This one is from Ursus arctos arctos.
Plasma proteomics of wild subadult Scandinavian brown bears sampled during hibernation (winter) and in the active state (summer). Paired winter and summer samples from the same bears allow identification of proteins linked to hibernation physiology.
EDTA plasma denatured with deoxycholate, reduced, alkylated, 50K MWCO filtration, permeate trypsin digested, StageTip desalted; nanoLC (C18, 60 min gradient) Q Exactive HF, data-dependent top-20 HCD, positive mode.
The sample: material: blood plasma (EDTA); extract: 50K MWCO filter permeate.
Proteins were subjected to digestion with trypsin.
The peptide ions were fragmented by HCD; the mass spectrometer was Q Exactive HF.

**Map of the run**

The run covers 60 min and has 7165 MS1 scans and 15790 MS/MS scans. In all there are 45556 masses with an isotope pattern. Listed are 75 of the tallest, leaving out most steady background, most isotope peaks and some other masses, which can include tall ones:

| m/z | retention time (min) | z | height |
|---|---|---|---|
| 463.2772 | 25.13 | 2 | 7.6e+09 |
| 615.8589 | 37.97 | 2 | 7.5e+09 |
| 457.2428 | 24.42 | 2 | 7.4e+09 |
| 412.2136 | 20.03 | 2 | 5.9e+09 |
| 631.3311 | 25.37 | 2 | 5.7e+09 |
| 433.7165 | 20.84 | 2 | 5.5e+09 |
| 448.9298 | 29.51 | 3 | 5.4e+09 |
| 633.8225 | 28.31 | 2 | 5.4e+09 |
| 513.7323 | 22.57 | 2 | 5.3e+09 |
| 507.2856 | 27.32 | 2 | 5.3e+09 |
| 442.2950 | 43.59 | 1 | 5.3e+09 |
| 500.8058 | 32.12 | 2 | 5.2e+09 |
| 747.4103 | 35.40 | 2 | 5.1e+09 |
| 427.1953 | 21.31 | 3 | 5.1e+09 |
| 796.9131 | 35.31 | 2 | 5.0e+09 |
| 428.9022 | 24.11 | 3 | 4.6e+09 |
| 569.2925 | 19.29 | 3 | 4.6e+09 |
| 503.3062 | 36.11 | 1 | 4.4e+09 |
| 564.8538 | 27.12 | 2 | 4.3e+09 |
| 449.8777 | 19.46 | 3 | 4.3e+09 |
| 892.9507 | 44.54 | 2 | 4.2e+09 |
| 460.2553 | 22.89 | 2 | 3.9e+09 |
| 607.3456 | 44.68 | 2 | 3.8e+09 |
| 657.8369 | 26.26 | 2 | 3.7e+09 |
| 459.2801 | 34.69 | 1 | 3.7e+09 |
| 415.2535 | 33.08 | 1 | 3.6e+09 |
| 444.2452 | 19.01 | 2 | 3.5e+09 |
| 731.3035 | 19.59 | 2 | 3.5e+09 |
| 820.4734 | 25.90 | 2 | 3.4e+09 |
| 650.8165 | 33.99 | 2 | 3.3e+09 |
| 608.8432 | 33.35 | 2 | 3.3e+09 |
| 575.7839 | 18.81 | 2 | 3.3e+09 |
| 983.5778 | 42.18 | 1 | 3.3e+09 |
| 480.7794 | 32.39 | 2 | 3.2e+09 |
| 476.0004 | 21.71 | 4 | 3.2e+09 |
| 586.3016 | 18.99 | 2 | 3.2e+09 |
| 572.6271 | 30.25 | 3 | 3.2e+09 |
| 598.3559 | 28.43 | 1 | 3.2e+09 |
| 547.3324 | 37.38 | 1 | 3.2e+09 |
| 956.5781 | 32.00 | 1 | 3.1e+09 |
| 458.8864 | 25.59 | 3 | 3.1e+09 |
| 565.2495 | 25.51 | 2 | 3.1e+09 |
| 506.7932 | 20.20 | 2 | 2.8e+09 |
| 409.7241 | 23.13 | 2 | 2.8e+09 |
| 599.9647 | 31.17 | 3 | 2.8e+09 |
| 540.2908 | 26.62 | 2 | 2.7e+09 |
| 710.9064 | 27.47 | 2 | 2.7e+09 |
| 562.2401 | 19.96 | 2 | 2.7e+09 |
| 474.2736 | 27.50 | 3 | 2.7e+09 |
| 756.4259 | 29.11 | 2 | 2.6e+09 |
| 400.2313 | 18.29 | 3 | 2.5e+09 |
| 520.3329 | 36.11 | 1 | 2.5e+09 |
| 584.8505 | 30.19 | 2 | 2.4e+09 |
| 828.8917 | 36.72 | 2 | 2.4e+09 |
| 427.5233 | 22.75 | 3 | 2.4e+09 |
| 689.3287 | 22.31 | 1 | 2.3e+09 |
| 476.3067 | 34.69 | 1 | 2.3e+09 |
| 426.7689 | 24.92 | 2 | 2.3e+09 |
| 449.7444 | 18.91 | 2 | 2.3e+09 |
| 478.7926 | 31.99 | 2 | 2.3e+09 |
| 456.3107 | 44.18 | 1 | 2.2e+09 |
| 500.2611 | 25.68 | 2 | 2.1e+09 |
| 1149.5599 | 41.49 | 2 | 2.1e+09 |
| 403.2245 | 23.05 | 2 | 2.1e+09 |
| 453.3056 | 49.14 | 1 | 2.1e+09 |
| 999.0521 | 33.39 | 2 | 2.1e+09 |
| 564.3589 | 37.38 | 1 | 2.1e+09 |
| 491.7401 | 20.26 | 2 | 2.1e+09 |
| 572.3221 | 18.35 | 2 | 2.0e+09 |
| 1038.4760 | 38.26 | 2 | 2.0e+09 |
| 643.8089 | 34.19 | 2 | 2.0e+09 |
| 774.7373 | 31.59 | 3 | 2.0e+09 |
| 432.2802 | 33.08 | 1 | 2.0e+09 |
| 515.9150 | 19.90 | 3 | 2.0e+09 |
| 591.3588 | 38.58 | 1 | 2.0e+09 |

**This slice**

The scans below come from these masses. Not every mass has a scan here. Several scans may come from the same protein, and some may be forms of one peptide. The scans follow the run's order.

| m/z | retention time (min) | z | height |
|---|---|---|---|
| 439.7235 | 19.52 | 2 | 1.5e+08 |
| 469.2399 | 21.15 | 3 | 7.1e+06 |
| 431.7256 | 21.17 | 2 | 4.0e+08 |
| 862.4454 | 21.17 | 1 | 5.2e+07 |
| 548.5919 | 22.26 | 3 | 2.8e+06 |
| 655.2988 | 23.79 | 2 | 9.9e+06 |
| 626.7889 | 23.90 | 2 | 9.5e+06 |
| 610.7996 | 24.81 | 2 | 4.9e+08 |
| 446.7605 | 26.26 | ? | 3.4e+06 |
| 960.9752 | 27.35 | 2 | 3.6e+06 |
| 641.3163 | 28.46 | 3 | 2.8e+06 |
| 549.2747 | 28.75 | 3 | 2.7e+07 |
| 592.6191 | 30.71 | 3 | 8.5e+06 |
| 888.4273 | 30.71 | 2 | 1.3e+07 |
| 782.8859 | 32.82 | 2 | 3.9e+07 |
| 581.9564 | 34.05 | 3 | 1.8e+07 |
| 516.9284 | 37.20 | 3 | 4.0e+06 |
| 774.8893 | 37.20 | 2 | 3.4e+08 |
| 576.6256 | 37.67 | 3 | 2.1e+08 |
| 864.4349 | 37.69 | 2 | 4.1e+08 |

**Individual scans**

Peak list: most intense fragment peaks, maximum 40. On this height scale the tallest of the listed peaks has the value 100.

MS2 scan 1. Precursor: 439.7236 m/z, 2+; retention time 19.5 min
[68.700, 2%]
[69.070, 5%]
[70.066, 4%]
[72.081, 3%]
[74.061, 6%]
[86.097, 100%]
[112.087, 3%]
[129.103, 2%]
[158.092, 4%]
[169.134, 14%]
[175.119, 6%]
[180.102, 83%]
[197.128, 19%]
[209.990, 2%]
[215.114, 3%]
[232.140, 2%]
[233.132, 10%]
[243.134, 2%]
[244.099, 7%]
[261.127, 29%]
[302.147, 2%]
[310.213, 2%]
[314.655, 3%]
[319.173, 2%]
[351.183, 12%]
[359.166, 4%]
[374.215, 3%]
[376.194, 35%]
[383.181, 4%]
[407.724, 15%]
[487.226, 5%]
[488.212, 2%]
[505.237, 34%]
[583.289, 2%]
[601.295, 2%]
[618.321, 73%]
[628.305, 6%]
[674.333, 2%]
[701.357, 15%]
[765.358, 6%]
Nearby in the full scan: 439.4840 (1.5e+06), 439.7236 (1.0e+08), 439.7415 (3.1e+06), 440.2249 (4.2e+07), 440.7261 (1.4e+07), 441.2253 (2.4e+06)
Peaks accounted for:
175.119 y1
232.140 y2
319.173 y3
376.194 y4
505.237 y5
618.321 y6
765.358 y7
383.181 y7++
261.127 b2
374.215 b3
158.092 y1-NH3
215.114 y2-NH3
302.147 y3-NH3
359.166 y4-NH3
487.226 y5-H2O
488.212 y5-NH3
601.295 y6-NH3
701.357 y7-CH4SO
351.183 y7-CH4SO++
197.128 b2-CH4SO
310.213 b3-CH4SO
233.132 a2
407.724 p-CH4SO++
243.134 internal-LE
86.097 immonium L/I
112.087 immonium R-NH3
Assignment: IM[+15.9949]LEGSGR
Confidence in the match: 0.99
From: Fibrinogen alpha chain (A0A452RFM8, Ursus americanus)

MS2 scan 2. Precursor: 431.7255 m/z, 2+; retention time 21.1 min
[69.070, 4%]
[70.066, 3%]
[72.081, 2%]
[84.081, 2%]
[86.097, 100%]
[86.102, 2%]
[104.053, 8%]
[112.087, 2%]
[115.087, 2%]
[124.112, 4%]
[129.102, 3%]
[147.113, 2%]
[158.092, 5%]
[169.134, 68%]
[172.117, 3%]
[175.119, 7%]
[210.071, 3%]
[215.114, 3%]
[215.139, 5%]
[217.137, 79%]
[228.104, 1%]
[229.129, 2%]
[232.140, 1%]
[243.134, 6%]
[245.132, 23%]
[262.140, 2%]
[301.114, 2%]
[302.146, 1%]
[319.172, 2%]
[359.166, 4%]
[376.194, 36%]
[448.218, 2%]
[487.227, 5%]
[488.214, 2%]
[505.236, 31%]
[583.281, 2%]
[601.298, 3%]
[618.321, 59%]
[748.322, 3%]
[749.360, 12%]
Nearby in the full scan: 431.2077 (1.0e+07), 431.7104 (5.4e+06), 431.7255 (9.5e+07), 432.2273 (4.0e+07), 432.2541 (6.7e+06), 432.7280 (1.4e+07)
Relative to scan 1, this peptide measures about 16.00 Da lighter. The peaks in common include that scan's y1, y2, y3, y4, y5 and y6. Moved by the same mass: scan 1's b2 to 245.132, y7 to 749.360.
Peaks accounted for:
175.119 y1
232.140 y2
319.172 y3
376.194 y4
505.236 y5
618.321 y6
749.360 y7
245.132 b2
158.092 y1-NH3
215.114 y2-NH3
302.146 y3-NH3
359.166 y4-NH3
487.227 y5-H2O
488.214 y5-NH3
601.298 y6-NH3
217.137 a2
215.139 internal-LE-CO
243.134 internal-LE
86.097 immonium L/I
104.053 immonium M
112.087 immonium R-NH3
Assignment: IMLEGSGR
Confidence in the match: 0.99
From: Fibrinogen alpha chain (A0A452RFM8, Ursus americanus)

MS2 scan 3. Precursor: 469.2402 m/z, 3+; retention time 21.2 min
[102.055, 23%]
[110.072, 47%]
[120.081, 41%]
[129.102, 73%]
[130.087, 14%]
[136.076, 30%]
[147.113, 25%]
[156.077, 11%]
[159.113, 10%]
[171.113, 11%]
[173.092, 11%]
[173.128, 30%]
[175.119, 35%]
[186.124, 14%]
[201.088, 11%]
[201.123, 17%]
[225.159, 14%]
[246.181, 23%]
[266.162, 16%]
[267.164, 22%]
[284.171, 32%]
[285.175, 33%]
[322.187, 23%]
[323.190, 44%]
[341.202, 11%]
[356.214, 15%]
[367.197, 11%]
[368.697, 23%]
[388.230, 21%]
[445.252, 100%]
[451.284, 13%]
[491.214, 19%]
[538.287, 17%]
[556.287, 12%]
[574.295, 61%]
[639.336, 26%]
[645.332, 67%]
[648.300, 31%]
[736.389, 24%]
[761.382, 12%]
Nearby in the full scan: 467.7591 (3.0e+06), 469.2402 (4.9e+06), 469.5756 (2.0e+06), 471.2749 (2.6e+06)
Peaks accounted for:
175.119 y1
388.230 y4
445.252 y5
574.295 y6
645.332 y7
186.124 b2
648.300 b6
761.382 b7
556.287 y6-H2O
102.055 immonium E
120.081 immonium F
Assignment: GKEGEFIAEGGGVR
Confidence in the match: 0.99
From: Fibrinogen alpha chain (A0A452RFM8, Ursus americanus)

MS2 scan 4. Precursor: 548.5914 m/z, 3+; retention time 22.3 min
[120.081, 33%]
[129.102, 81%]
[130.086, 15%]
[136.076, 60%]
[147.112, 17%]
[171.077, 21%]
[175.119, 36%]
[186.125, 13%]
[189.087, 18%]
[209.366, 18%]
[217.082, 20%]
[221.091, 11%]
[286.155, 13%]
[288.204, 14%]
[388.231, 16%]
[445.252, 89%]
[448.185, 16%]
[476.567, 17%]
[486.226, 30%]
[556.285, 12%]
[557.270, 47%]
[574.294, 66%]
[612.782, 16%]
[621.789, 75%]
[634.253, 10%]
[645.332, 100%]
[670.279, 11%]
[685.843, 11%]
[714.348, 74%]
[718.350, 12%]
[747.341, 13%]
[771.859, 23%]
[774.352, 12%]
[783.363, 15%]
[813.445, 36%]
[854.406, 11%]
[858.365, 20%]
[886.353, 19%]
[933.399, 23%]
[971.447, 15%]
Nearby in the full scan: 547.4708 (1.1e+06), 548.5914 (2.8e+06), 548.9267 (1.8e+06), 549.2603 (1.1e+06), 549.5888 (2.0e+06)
Relative to scan 3, this peptide measures about 238.05 Da heavier. Recurring here: that scan's y1, y4, y5, y6 and y7. Shifted by that mass: that scan's b6 to 886.353 (b8 here).
Peaks accounted for:
175.119 y1
388.231 y4
445.252 y5
574.294 y6
645.332 y7
557.270 y11++
621.789 y12++
685.843 y13++
714.348 y14++
476.567 y14+++
771.859 y15++
217.082 b2
886.353 b8
556.285 y6-H2O
612.782 y12-H2O++
189.087 a2
858.365 a8
186.125 internal-GK
120.081 immonium F
Assignment: TDGKEGEFIAEGGGVR, carrying a sodium ion in place of a proton (+21.982 Da) at an undetermined site
Confidence in the match: 0.90
From: Fibrinogen alpha chain (A0A452RFM8, Ursus americanus)

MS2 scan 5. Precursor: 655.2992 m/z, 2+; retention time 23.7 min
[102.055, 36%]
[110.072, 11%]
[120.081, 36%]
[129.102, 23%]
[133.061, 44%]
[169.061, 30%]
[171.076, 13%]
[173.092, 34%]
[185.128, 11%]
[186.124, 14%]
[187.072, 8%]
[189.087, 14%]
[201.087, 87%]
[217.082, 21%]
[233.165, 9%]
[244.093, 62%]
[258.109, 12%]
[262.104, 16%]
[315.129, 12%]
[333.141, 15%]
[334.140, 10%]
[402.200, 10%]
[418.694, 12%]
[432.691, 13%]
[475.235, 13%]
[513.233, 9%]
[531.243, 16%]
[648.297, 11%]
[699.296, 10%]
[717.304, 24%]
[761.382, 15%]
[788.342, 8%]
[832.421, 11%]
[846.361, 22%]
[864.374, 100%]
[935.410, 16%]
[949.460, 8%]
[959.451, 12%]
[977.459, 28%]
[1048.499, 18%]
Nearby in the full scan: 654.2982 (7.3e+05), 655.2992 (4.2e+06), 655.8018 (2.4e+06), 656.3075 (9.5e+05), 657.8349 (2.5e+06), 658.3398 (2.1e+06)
Peaks accounted for:
133.061 y2
262.104 y3
333.141 y4
217.082 b2
402.200 b4
531.243 b5
717.304 b7
864.374 b8
432.691 b8++
977.459 b9
1048.499 b10
244.093 y3-H2O
315.129 y4-H2O
513.233 b5-H2O
699.296 b7-H2O
846.361 b8-H2O
959.451 b9-H2O
189.087 a2
949.460 a9
169.061 internal-EG-H2O
173.092 internal-AE-CO
185.128 internal-IA
186.124 internal-GK
187.072 internal-EG
201.087 internal-AE
258.109 internal-AEG
334.140 internal-GEF
102.055 immonium E
120.081 immonium F
Assignment: TDGKEGEFIAEGG
Confidence in the match: 0.99
From: Fibrinogen alpha chain (A0A452RFM8, Ursus americanus)

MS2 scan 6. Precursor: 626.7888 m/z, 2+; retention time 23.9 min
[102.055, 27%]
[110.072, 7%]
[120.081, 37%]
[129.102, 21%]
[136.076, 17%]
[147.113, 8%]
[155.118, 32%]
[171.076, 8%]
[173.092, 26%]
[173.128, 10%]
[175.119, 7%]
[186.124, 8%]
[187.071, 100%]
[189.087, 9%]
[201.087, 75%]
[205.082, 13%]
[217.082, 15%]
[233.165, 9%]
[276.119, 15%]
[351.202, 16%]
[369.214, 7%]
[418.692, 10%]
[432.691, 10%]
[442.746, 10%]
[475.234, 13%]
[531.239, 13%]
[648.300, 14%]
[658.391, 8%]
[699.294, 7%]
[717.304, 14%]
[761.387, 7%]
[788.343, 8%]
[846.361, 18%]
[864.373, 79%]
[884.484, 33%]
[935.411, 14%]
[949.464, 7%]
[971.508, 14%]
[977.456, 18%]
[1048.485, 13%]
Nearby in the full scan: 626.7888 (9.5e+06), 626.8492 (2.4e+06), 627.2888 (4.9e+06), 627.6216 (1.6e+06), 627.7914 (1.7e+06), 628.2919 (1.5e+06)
Against scan 5, the neutral mass is about 57.02 Da lighter. Recurring here: that scan's b2, b5, b7, b8, b8++, b9 and b10. Shifted by that mass: scan 5's y3 to 205.082 (y2 here), y4 to 276.119 (y3 here).
Peaks accounted for:
205.082 y2
276.119 y3
217.082 b2
531.239 b5
717.304 b7
864.373 b8
432.691 b8++
977.456 b9
1048.485 b10
187.071 y2-H2O
699.294 b7-H2O
846.361 b8-H2O
189.087 a2
949.464 a9
173.092 internal-AE-CO
186.124 internal-GK
201.087 internal-AE
102.055 immonium E
120.081 immonium F
Assignment: TDGKEGEFIAEG
Confidence in the match: 0.99
From: Fibrinogen alpha chain (A0A452RFM8, Ursus americanus)

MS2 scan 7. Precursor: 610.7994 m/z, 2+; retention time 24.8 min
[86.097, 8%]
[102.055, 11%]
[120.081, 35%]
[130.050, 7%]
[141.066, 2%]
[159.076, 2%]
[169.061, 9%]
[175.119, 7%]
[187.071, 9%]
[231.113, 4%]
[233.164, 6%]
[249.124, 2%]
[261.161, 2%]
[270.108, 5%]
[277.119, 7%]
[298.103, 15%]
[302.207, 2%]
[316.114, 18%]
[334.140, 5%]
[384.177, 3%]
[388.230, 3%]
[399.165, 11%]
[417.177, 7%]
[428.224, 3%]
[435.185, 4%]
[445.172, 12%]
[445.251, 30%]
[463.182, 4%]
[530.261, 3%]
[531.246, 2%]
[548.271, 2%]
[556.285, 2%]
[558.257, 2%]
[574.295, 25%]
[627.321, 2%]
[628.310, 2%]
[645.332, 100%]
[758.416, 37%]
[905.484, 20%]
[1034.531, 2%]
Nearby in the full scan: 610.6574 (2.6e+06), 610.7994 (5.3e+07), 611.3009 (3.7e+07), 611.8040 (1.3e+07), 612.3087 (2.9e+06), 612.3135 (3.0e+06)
Relative to scan 3, this peptide measures about 185.11 Da lighter. The peaks in common include that scan's y1, y4, y5, y6 and y7. Shifted by that mass: that scan's b6 to 463.182 (b4 here).
Peaks accounted for:
175.119 y1
388.230 y4
445.251 y5
574.295 y6
645.332 y7
758.416 y8
905.484 y9
1034.531 y10
187.071 b2
316.114 b3
463.182 b4
428.224 y5-NH3
556.285 y6-H2O
627.321 y7-H2O
628.310 y7-NH3
169.061 b2-H2O
298.103 b3-H2O
445.172 b4-H2O
558.257 b5-H2O
102.055 a1
159.076 a2
435.185 a4
233.164 internal-FI-CO
249.124 internal-EF-CO
261.161 internal-FI
277.119 internal-EF
334.140 internal-GEF
86.097 immonium L/I
120.081 immonium F
Assignment: EGEFIAEGGGVR
Confidence in the match: 0.99
From: Fibrinogen alpha chain (A0A452RFM8, Ursus americanus)

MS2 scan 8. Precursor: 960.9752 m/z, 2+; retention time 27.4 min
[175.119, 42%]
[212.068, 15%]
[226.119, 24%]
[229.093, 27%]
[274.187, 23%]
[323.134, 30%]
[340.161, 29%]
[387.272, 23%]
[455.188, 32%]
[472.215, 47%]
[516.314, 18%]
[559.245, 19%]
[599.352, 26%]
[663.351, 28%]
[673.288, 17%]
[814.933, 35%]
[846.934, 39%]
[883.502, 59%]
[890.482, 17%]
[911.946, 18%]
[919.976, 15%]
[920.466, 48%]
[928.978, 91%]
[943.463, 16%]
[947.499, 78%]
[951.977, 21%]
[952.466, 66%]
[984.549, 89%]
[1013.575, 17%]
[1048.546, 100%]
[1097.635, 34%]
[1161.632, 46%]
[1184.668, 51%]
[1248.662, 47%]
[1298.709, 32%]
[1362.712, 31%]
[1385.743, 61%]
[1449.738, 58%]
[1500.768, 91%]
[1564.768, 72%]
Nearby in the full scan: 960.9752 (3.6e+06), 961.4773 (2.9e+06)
Peaks accounted for:
175.119 y1
274.187 y2
387.272 y3
516.314 y4
663.351 y5
890.482 y7
947.499 y8
1048.546 y9
1161.632 y10
1248.662 y11
1362.712 y12
1449.738 y13
1564.768 y14
846.934 y15++
229.093 b2
472.215 b4
559.245 b5
673.288 b6
599.352 y5-CH4SO
883.502 y8-CH4SO
984.549 y9-CH4SO
1097.635 y10-CH4SO
1184.668 y11-CH4SO
1298.709 y12-CH4SO
1385.743 y13-CH4SO
1500.768 y14-CH4SO
814.933 y15-CH4SO++
212.068 b2-NH3
340.161 b3-NH3
455.188 b4-NH3
928.978 p-CH4SO++
951.977 p-H2O++
952.466 p-NH3++
Assignment: NNKDSNSLTGNIM[+15.9949]EIVR
Confidence in the match: 0.99
From: Fibrinogen alpha chain (A0A452RFM8, Ursus americanus)

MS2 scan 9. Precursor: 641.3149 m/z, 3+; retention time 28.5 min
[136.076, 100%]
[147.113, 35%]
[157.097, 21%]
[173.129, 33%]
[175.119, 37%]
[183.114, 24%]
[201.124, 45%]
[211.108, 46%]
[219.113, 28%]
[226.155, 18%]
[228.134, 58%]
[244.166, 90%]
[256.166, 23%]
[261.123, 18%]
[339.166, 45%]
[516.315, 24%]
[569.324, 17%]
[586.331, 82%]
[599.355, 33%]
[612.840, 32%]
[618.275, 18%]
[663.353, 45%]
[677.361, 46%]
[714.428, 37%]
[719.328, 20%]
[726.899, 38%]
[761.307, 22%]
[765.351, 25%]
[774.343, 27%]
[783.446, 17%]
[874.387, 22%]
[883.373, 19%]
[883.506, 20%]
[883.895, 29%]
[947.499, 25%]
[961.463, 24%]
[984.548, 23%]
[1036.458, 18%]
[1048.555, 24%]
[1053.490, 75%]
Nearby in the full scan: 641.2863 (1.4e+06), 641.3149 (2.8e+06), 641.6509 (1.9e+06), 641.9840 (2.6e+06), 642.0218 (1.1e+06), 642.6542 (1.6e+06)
Peaks accounted for:
175.119 y1
516.315 y4
663.353 y5
947.499 y8
1048.555 y9
761.307 b7
874.387 b8
599.355 y5-CH4SO
883.506 y8-CH4SO
984.548 y9-CH4SO
961.463 p++
Assignment: N[+0.9840]NKDSNSLTGNIM[+15.9949]EIVR
Confidence in the match: 0.40
Lower-ranked matches: NN[+0.9840]KDSNSLTGNIM[+15.9949]EIVR, 0.30; NNKDSN[+0.9840]SLTGNIM[+15.9949]EIVR, 0.15
Positional isomers that this scan does not fully resolve.
From: Fibrinogen alpha chain (A0A452RFM8, Ursus americanus)

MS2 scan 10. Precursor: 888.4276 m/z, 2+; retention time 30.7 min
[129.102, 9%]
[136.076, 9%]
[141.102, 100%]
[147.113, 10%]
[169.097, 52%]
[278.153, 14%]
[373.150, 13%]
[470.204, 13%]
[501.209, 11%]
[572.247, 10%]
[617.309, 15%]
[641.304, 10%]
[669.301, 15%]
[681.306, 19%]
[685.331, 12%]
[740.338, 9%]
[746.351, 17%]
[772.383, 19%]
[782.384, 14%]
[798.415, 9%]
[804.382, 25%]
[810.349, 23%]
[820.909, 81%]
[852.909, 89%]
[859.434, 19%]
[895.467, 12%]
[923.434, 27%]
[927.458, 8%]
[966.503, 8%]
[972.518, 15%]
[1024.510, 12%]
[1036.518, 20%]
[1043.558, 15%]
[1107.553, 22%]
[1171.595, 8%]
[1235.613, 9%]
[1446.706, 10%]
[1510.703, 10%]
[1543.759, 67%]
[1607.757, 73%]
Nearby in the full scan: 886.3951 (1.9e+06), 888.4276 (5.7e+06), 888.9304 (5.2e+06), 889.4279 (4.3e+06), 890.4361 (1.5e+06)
Peaks accounted for:
147.113 y1
278.153 y2
681.306 y5
810.349 y6
923.434 y7
1036.518 y8
1107.553 y9
1235.613 y10
1510.703 y12
1607.757 y13
804.382 y13++
852.909 y14++
169.097 b2
669.301 b6
740.338 b7
966.503 b9
129.102 y1-H2O
617.309 y5-CH4SO
746.351 y6-CH4SO
859.434 y7-CH4SO
972.518 y8-CH4SO
1043.558 y9-CH4SO
1446.706 y12-CH4SO
1543.759 y13-CH4SO
772.383 y13-CH4SO++
820.909 y14-CH4SO++
141.102 a2
641.304 a6
373.150 internal-PGW[+31.9898]
470.204 internal-PPGW[+31.9898]
501.209 internal-PGW[+31.9898]Q
572.247 internal-PGW[+31.9898]QA
685.331 internal-PGW[+31.9898]QAL
Assignment: APPGW[+31.9898]QALLEM[+15.9949]QQMK
Confidence in the match: 0.85
From: Fibrinogen alpha chain (A0A452RFM8, Ursus americanus)

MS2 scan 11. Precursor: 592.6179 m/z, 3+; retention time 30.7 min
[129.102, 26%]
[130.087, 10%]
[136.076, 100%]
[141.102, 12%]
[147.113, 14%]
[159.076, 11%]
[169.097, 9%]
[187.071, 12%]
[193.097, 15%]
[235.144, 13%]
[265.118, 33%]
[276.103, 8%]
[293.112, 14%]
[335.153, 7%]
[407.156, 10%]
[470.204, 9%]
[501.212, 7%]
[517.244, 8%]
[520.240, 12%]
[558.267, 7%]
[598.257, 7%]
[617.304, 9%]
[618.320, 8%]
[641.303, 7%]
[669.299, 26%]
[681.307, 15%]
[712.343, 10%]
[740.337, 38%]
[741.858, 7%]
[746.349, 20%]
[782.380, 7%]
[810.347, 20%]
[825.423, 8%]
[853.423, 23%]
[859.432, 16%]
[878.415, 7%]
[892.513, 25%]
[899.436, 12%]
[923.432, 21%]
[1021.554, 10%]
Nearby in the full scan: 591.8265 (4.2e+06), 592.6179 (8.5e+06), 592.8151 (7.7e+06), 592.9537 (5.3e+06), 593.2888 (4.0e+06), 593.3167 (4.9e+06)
The same neutral mass as scan 10, at another charge and at about the same time. Recurring here: that scan's b2, b6, b7, y1, y5, y6 and y7.
Peaks accounted for:
147.113 y1
681.307 y5
810.347 y6
923.432 y7
169.097 b2
669.299 b6
740.337 b7
853.423 b8
129.102 y1-H2O
130.087 y1-NH3
517.244 y4-NH3
617.304 y5-CH4SO
746.349 y6-CH4SO
859.432 y7-CH4SO
141.102 a2
641.303 a6
712.343 a7
825.423 a8
470.204 internal-PPGW[+31.9898]
501.212 internal-PGW[+31.9898]Q
Assignment: APPGW[+31.9898]QALLEM[+15.9949]QQMK
Confidence in the match: 0.80
Lower-ranked matches: APPGW[+31.9898]QALLEMQQM[+15.9949]K, 0.05
Positional isomers that this scan does not fully resolve.
From: Fibrinogen alpha chain (A0A452RFM8, Ursus americanus)

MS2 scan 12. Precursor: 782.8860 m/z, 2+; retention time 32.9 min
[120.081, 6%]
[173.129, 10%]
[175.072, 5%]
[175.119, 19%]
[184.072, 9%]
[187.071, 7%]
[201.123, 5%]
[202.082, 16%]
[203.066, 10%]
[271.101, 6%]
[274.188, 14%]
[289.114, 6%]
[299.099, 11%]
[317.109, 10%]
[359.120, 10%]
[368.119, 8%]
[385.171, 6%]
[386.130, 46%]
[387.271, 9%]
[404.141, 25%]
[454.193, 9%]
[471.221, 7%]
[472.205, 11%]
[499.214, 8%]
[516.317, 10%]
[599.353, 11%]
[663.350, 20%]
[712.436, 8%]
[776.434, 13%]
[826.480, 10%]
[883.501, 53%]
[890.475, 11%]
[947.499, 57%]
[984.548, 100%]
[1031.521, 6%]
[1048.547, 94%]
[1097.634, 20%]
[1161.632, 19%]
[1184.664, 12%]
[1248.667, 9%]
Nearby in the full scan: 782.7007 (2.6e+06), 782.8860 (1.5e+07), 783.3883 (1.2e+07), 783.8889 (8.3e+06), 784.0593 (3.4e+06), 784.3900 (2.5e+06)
Compared with scan 8, this peptide measures about 356.18 Da lighter. Shared peaks include that scan's y3, y4, y5, y7, y8, y9, y10 and y11. Moved by the same mass: scan 8's b5 to 203.066 (b2 here), b6 to 317.109 (b3 here).
Peaks accounted for:
175.119 y1
274.188 y2
387.271 y3
516.317 y4
663.350 y5
776.434 y6
890.475 y7
947.499 y8
1048.547 y9
1161.632 y10
1248.667 y11
203.066 b2
317.109 b3
404.141 b4
599.353 y5-CH4SO
712.436 y6-CH4SO
826.480 y7-CH4SO
883.501 y8-CH4SO
984.548 y9-CH4SO
1031.521 y9-NH3
1097.634 y10-CH4SO
1184.664 y11-CH4SO
299.099 b3-H2O
386.130 b4-H2O
499.214 b5-H2O
175.072 a2
289.114 a3
173.129 internal-SL-CO
184.072 internal-SN-H2O
201.123 internal-SL
202.082 internal-SN
Assignment: DSNSLTGNIM[+15.9949]EIVR
Confidence in the match: 0.99
From: Fibrinogen alpha chain (A0A452RFM8, Ursus americanus)

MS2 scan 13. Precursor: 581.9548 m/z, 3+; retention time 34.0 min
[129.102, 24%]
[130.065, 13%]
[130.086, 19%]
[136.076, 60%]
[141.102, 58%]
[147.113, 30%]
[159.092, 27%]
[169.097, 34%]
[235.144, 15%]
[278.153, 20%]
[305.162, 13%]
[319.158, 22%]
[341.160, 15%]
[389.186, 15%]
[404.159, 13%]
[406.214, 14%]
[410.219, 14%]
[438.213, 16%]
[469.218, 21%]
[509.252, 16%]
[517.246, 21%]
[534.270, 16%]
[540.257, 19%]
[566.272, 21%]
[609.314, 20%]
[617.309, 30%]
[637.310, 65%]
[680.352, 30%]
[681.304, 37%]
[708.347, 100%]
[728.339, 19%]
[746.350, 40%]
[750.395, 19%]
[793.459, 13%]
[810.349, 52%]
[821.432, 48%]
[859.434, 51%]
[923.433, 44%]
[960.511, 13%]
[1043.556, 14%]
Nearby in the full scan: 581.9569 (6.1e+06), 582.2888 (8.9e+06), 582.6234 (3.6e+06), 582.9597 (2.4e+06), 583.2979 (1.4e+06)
Compared with scan 10, the neutral mass is about 32.00 Da lighter. Recurring here: that scan's b2, y1, y2, y5, y6 and y7. Shifted by that mass: scan 10's b6 to 637.310, b7 to 708.347.
Peaks accounted for:
147.113 y1
278.153 y2
406.214 y3
534.270 y4
681.304 y5
341.160 y5++
810.349 y6
923.433 y7
169.097 b2
509.252 b5
637.310 b6
708.347 b7
821.432 b8
129.102 y1-H2O
130.086 y1-NH3
389.186 y3-NH3
517.246 y4-NH3
617.309 y5-CH4SO
746.350 y6-CH4SO
859.434 y7-CH4SO
1043.556 y9-CH4SO
305.162 b4-H2O
141.102 a2
609.314 a6
680.352 a7
404.159 internal-M[+15.9949]QQ
438.213 internal-PPGW
469.218 internal-PGWQ
540.257 internal-PGWQA
566.272 internal-PPGWQ
159.092 immonium W
Assignment: APPGWQALLEM[+15.9949]QQMK
Confidence in the match: 0.99
From: Fibrinogen alpha chain (A0A452RFM8, Ursus americanus)

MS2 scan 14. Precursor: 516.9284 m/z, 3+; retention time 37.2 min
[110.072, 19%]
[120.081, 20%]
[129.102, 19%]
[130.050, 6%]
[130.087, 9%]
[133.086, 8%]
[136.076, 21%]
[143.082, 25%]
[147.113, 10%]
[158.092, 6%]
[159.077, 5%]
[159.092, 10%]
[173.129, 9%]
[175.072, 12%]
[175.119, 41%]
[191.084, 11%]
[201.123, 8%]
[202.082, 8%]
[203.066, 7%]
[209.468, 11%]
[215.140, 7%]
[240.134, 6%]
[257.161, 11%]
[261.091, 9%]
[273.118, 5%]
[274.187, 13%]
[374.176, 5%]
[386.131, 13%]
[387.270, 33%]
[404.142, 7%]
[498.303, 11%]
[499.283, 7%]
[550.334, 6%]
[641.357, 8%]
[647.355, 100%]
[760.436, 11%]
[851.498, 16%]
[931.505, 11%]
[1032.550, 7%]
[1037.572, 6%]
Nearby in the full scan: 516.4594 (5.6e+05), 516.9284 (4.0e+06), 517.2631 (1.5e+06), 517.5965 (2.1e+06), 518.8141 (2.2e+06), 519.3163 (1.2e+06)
Against scan 12, the neutral mass is about 15.99 Da lighter. Recurring here: that scan's b2, b4, y1, y2 and y3. Shifted by that mass: scan 12's y5 to 647.355, y6 to 760.436, y8 to 931.505, y9 to 1032.550.
Peaks accounted for:
175.119 y1
274.187 y2
387.270 y3
647.355 y5
760.436 y6
931.505 y8
1032.550 y9
203.066 b2
404.142 b4
158.092 y1-NH3
257.161 y2-NH3
498.303 y4-H2O
499.283 y4-NH3
386.131 b4-H2O
175.072 a2
159.077 internal-TG
173.129 internal-SL-CO
201.123 internal-SL
202.082 internal-SN
215.140 internal-LT
261.091 internal-ME
273.118 internal-TGN
374.176 internal-IME
Assignment: DSNSLTGNIMEIVR
Confidence in the match: 0.99
From: Fibrinogen alpha chain (A0A452RFM8, Ursus americanus)

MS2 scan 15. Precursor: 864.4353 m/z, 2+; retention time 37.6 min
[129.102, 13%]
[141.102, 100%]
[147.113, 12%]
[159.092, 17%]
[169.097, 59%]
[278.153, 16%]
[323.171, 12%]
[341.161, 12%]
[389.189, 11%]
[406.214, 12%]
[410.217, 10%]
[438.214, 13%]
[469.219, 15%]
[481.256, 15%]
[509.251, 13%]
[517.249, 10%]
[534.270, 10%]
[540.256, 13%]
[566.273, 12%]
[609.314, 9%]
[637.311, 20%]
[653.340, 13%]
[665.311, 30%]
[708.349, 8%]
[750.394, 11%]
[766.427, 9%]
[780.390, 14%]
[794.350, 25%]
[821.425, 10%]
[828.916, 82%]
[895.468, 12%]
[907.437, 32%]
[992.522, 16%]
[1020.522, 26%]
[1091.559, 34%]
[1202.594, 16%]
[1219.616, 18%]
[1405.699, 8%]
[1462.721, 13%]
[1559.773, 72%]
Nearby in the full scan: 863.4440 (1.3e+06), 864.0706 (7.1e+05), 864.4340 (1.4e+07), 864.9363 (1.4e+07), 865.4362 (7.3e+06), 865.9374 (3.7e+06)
Compared with scan 13, this peptide measures about 15.99 Da lighter. Recurring here: that scan's b5, b6, b7, b8, y1, y2, y3 and y4. Shifted by that mass: scan 13's y5 to 665.311, y6 to 794.350, y7 to 907.437.
Peaks accounted for:
147.113 y1
278.153 y2
406.214 y3
534.270 y4
665.311 y5
794.350 y6
907.437 y7
1020.522 y8
1091.559 y9
1219.616 y10
1405.699 y11
1462.721 y12
1559.773 y13
780.390 y13++
828.916 y14++
169.097 b2
323.171 b4
509.251 b5
637.311 b6
708.349 b7
821.425 b8
129.102 y1-H2O
389.189 y3-NH3
517.249 y4-NH3
1202.594 y10-NH3
141.102 a2
481.256 a5
609.314 a6
341.161 internal-PGW
438.214 internal-PPGW
469.219 internal-PGWQ
540.256 internal-PGWQA
566.273 internal-PPGWQ
653.340 internal-PGWQAL
159.092 immonium W
Assignment: APPGWQALLEMQQMK
Confidence in the match: 0.99
From: Fibrinogen alpha chain (A0A452RFM8, Ursus americanus)

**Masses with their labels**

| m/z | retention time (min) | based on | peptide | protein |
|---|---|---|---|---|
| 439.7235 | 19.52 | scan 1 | IM[+15.9949]LEGSGR | Fibrinogen alpha chain (A0A452RFM8) |
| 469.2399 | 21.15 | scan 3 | GKEGEFIAEGGGVR | Fibrinogen alpha chain (A0A452RFM8) |
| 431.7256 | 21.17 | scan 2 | IMLEGSGR | Fibrinogen alpha chain (A0A452RFM8) |
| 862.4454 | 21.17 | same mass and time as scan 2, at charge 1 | IMLEGSGR | Fibrinogen alpha chain (A0A452RFM8) |
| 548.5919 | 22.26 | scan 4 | TDGKEGEFIAEGGGVR, carrying a sodium ion in place of a proton (+21.982 Da) at an undetermined site | Fibrinogen alpha chain (A0A452RFM8) |
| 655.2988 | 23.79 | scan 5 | TDGKEGEFIAEGG | Fibrinogen alpha chain (A0A452RFM8) |
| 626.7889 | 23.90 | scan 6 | TDGKEGEFIAEG | Fibrinogen alpha chain (A0A452RFM8) |
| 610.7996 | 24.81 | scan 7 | EGEFIAEGGGVR | Fibrinogen alpha chain (A0A452RFM8) |
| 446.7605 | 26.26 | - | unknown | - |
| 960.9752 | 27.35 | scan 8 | NNKDSNSLTGNIM[+15.9949]EIVR | Fibrinogen alpha chain (A0A452RFM8) |
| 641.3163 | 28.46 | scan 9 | N[+0.9840]NKDSNSLTGNIM[+15.9949]EIVR (site uncertain) | Fibrinogen alpha chain (A0A452RFM8) |
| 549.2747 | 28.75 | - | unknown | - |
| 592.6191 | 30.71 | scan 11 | APPGW[+31.9898]QALLEM[+15.9949]QQMK (site uncertain) | Fibrinogen alpha chain (A0A452RFM8) |
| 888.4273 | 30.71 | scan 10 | APPGW[+31.9898]QALLEM[+15.9949]QQMK | Fibrinogen alpha chain (A0A452RFM8) |
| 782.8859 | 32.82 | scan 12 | DSNSLTGNIM[+15.9949]EIVR | Fibrinogen alpha chain (A0A452RFM8) |
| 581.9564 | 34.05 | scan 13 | APPGWQALLEM[+15.9949]QQMK | Fibrinogen alpha chain (A0A452RFM8) |
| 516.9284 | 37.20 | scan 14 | DSNSLTGNIMEIVR | Fibrinogen alpha chain (A0A452RFM8) |
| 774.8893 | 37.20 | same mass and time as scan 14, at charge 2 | DSNSLTGNIMEIVR | Fibrinogen alpha chain (A0A452RFM8) |
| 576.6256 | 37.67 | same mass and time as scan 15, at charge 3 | APPGWQALLEMQQMK | Fibrinogen alpha chain (A0A452RFM8) |
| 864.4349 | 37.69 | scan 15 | APPGWQALLEMQQMK | Fibrinogen alpha chain (A0A452RFM8) |

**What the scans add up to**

- Scans 1, 2, 3, 4, 5, 6, 7, 8, 9, 10, 11, 12, 13, 14 and 15: 9 peptides of Fibrinogen alpha chain (A0A452RFM8, Ursus americanus). These scans cover residues 20-35, 98-114 and 244-266 of its 1064 residues.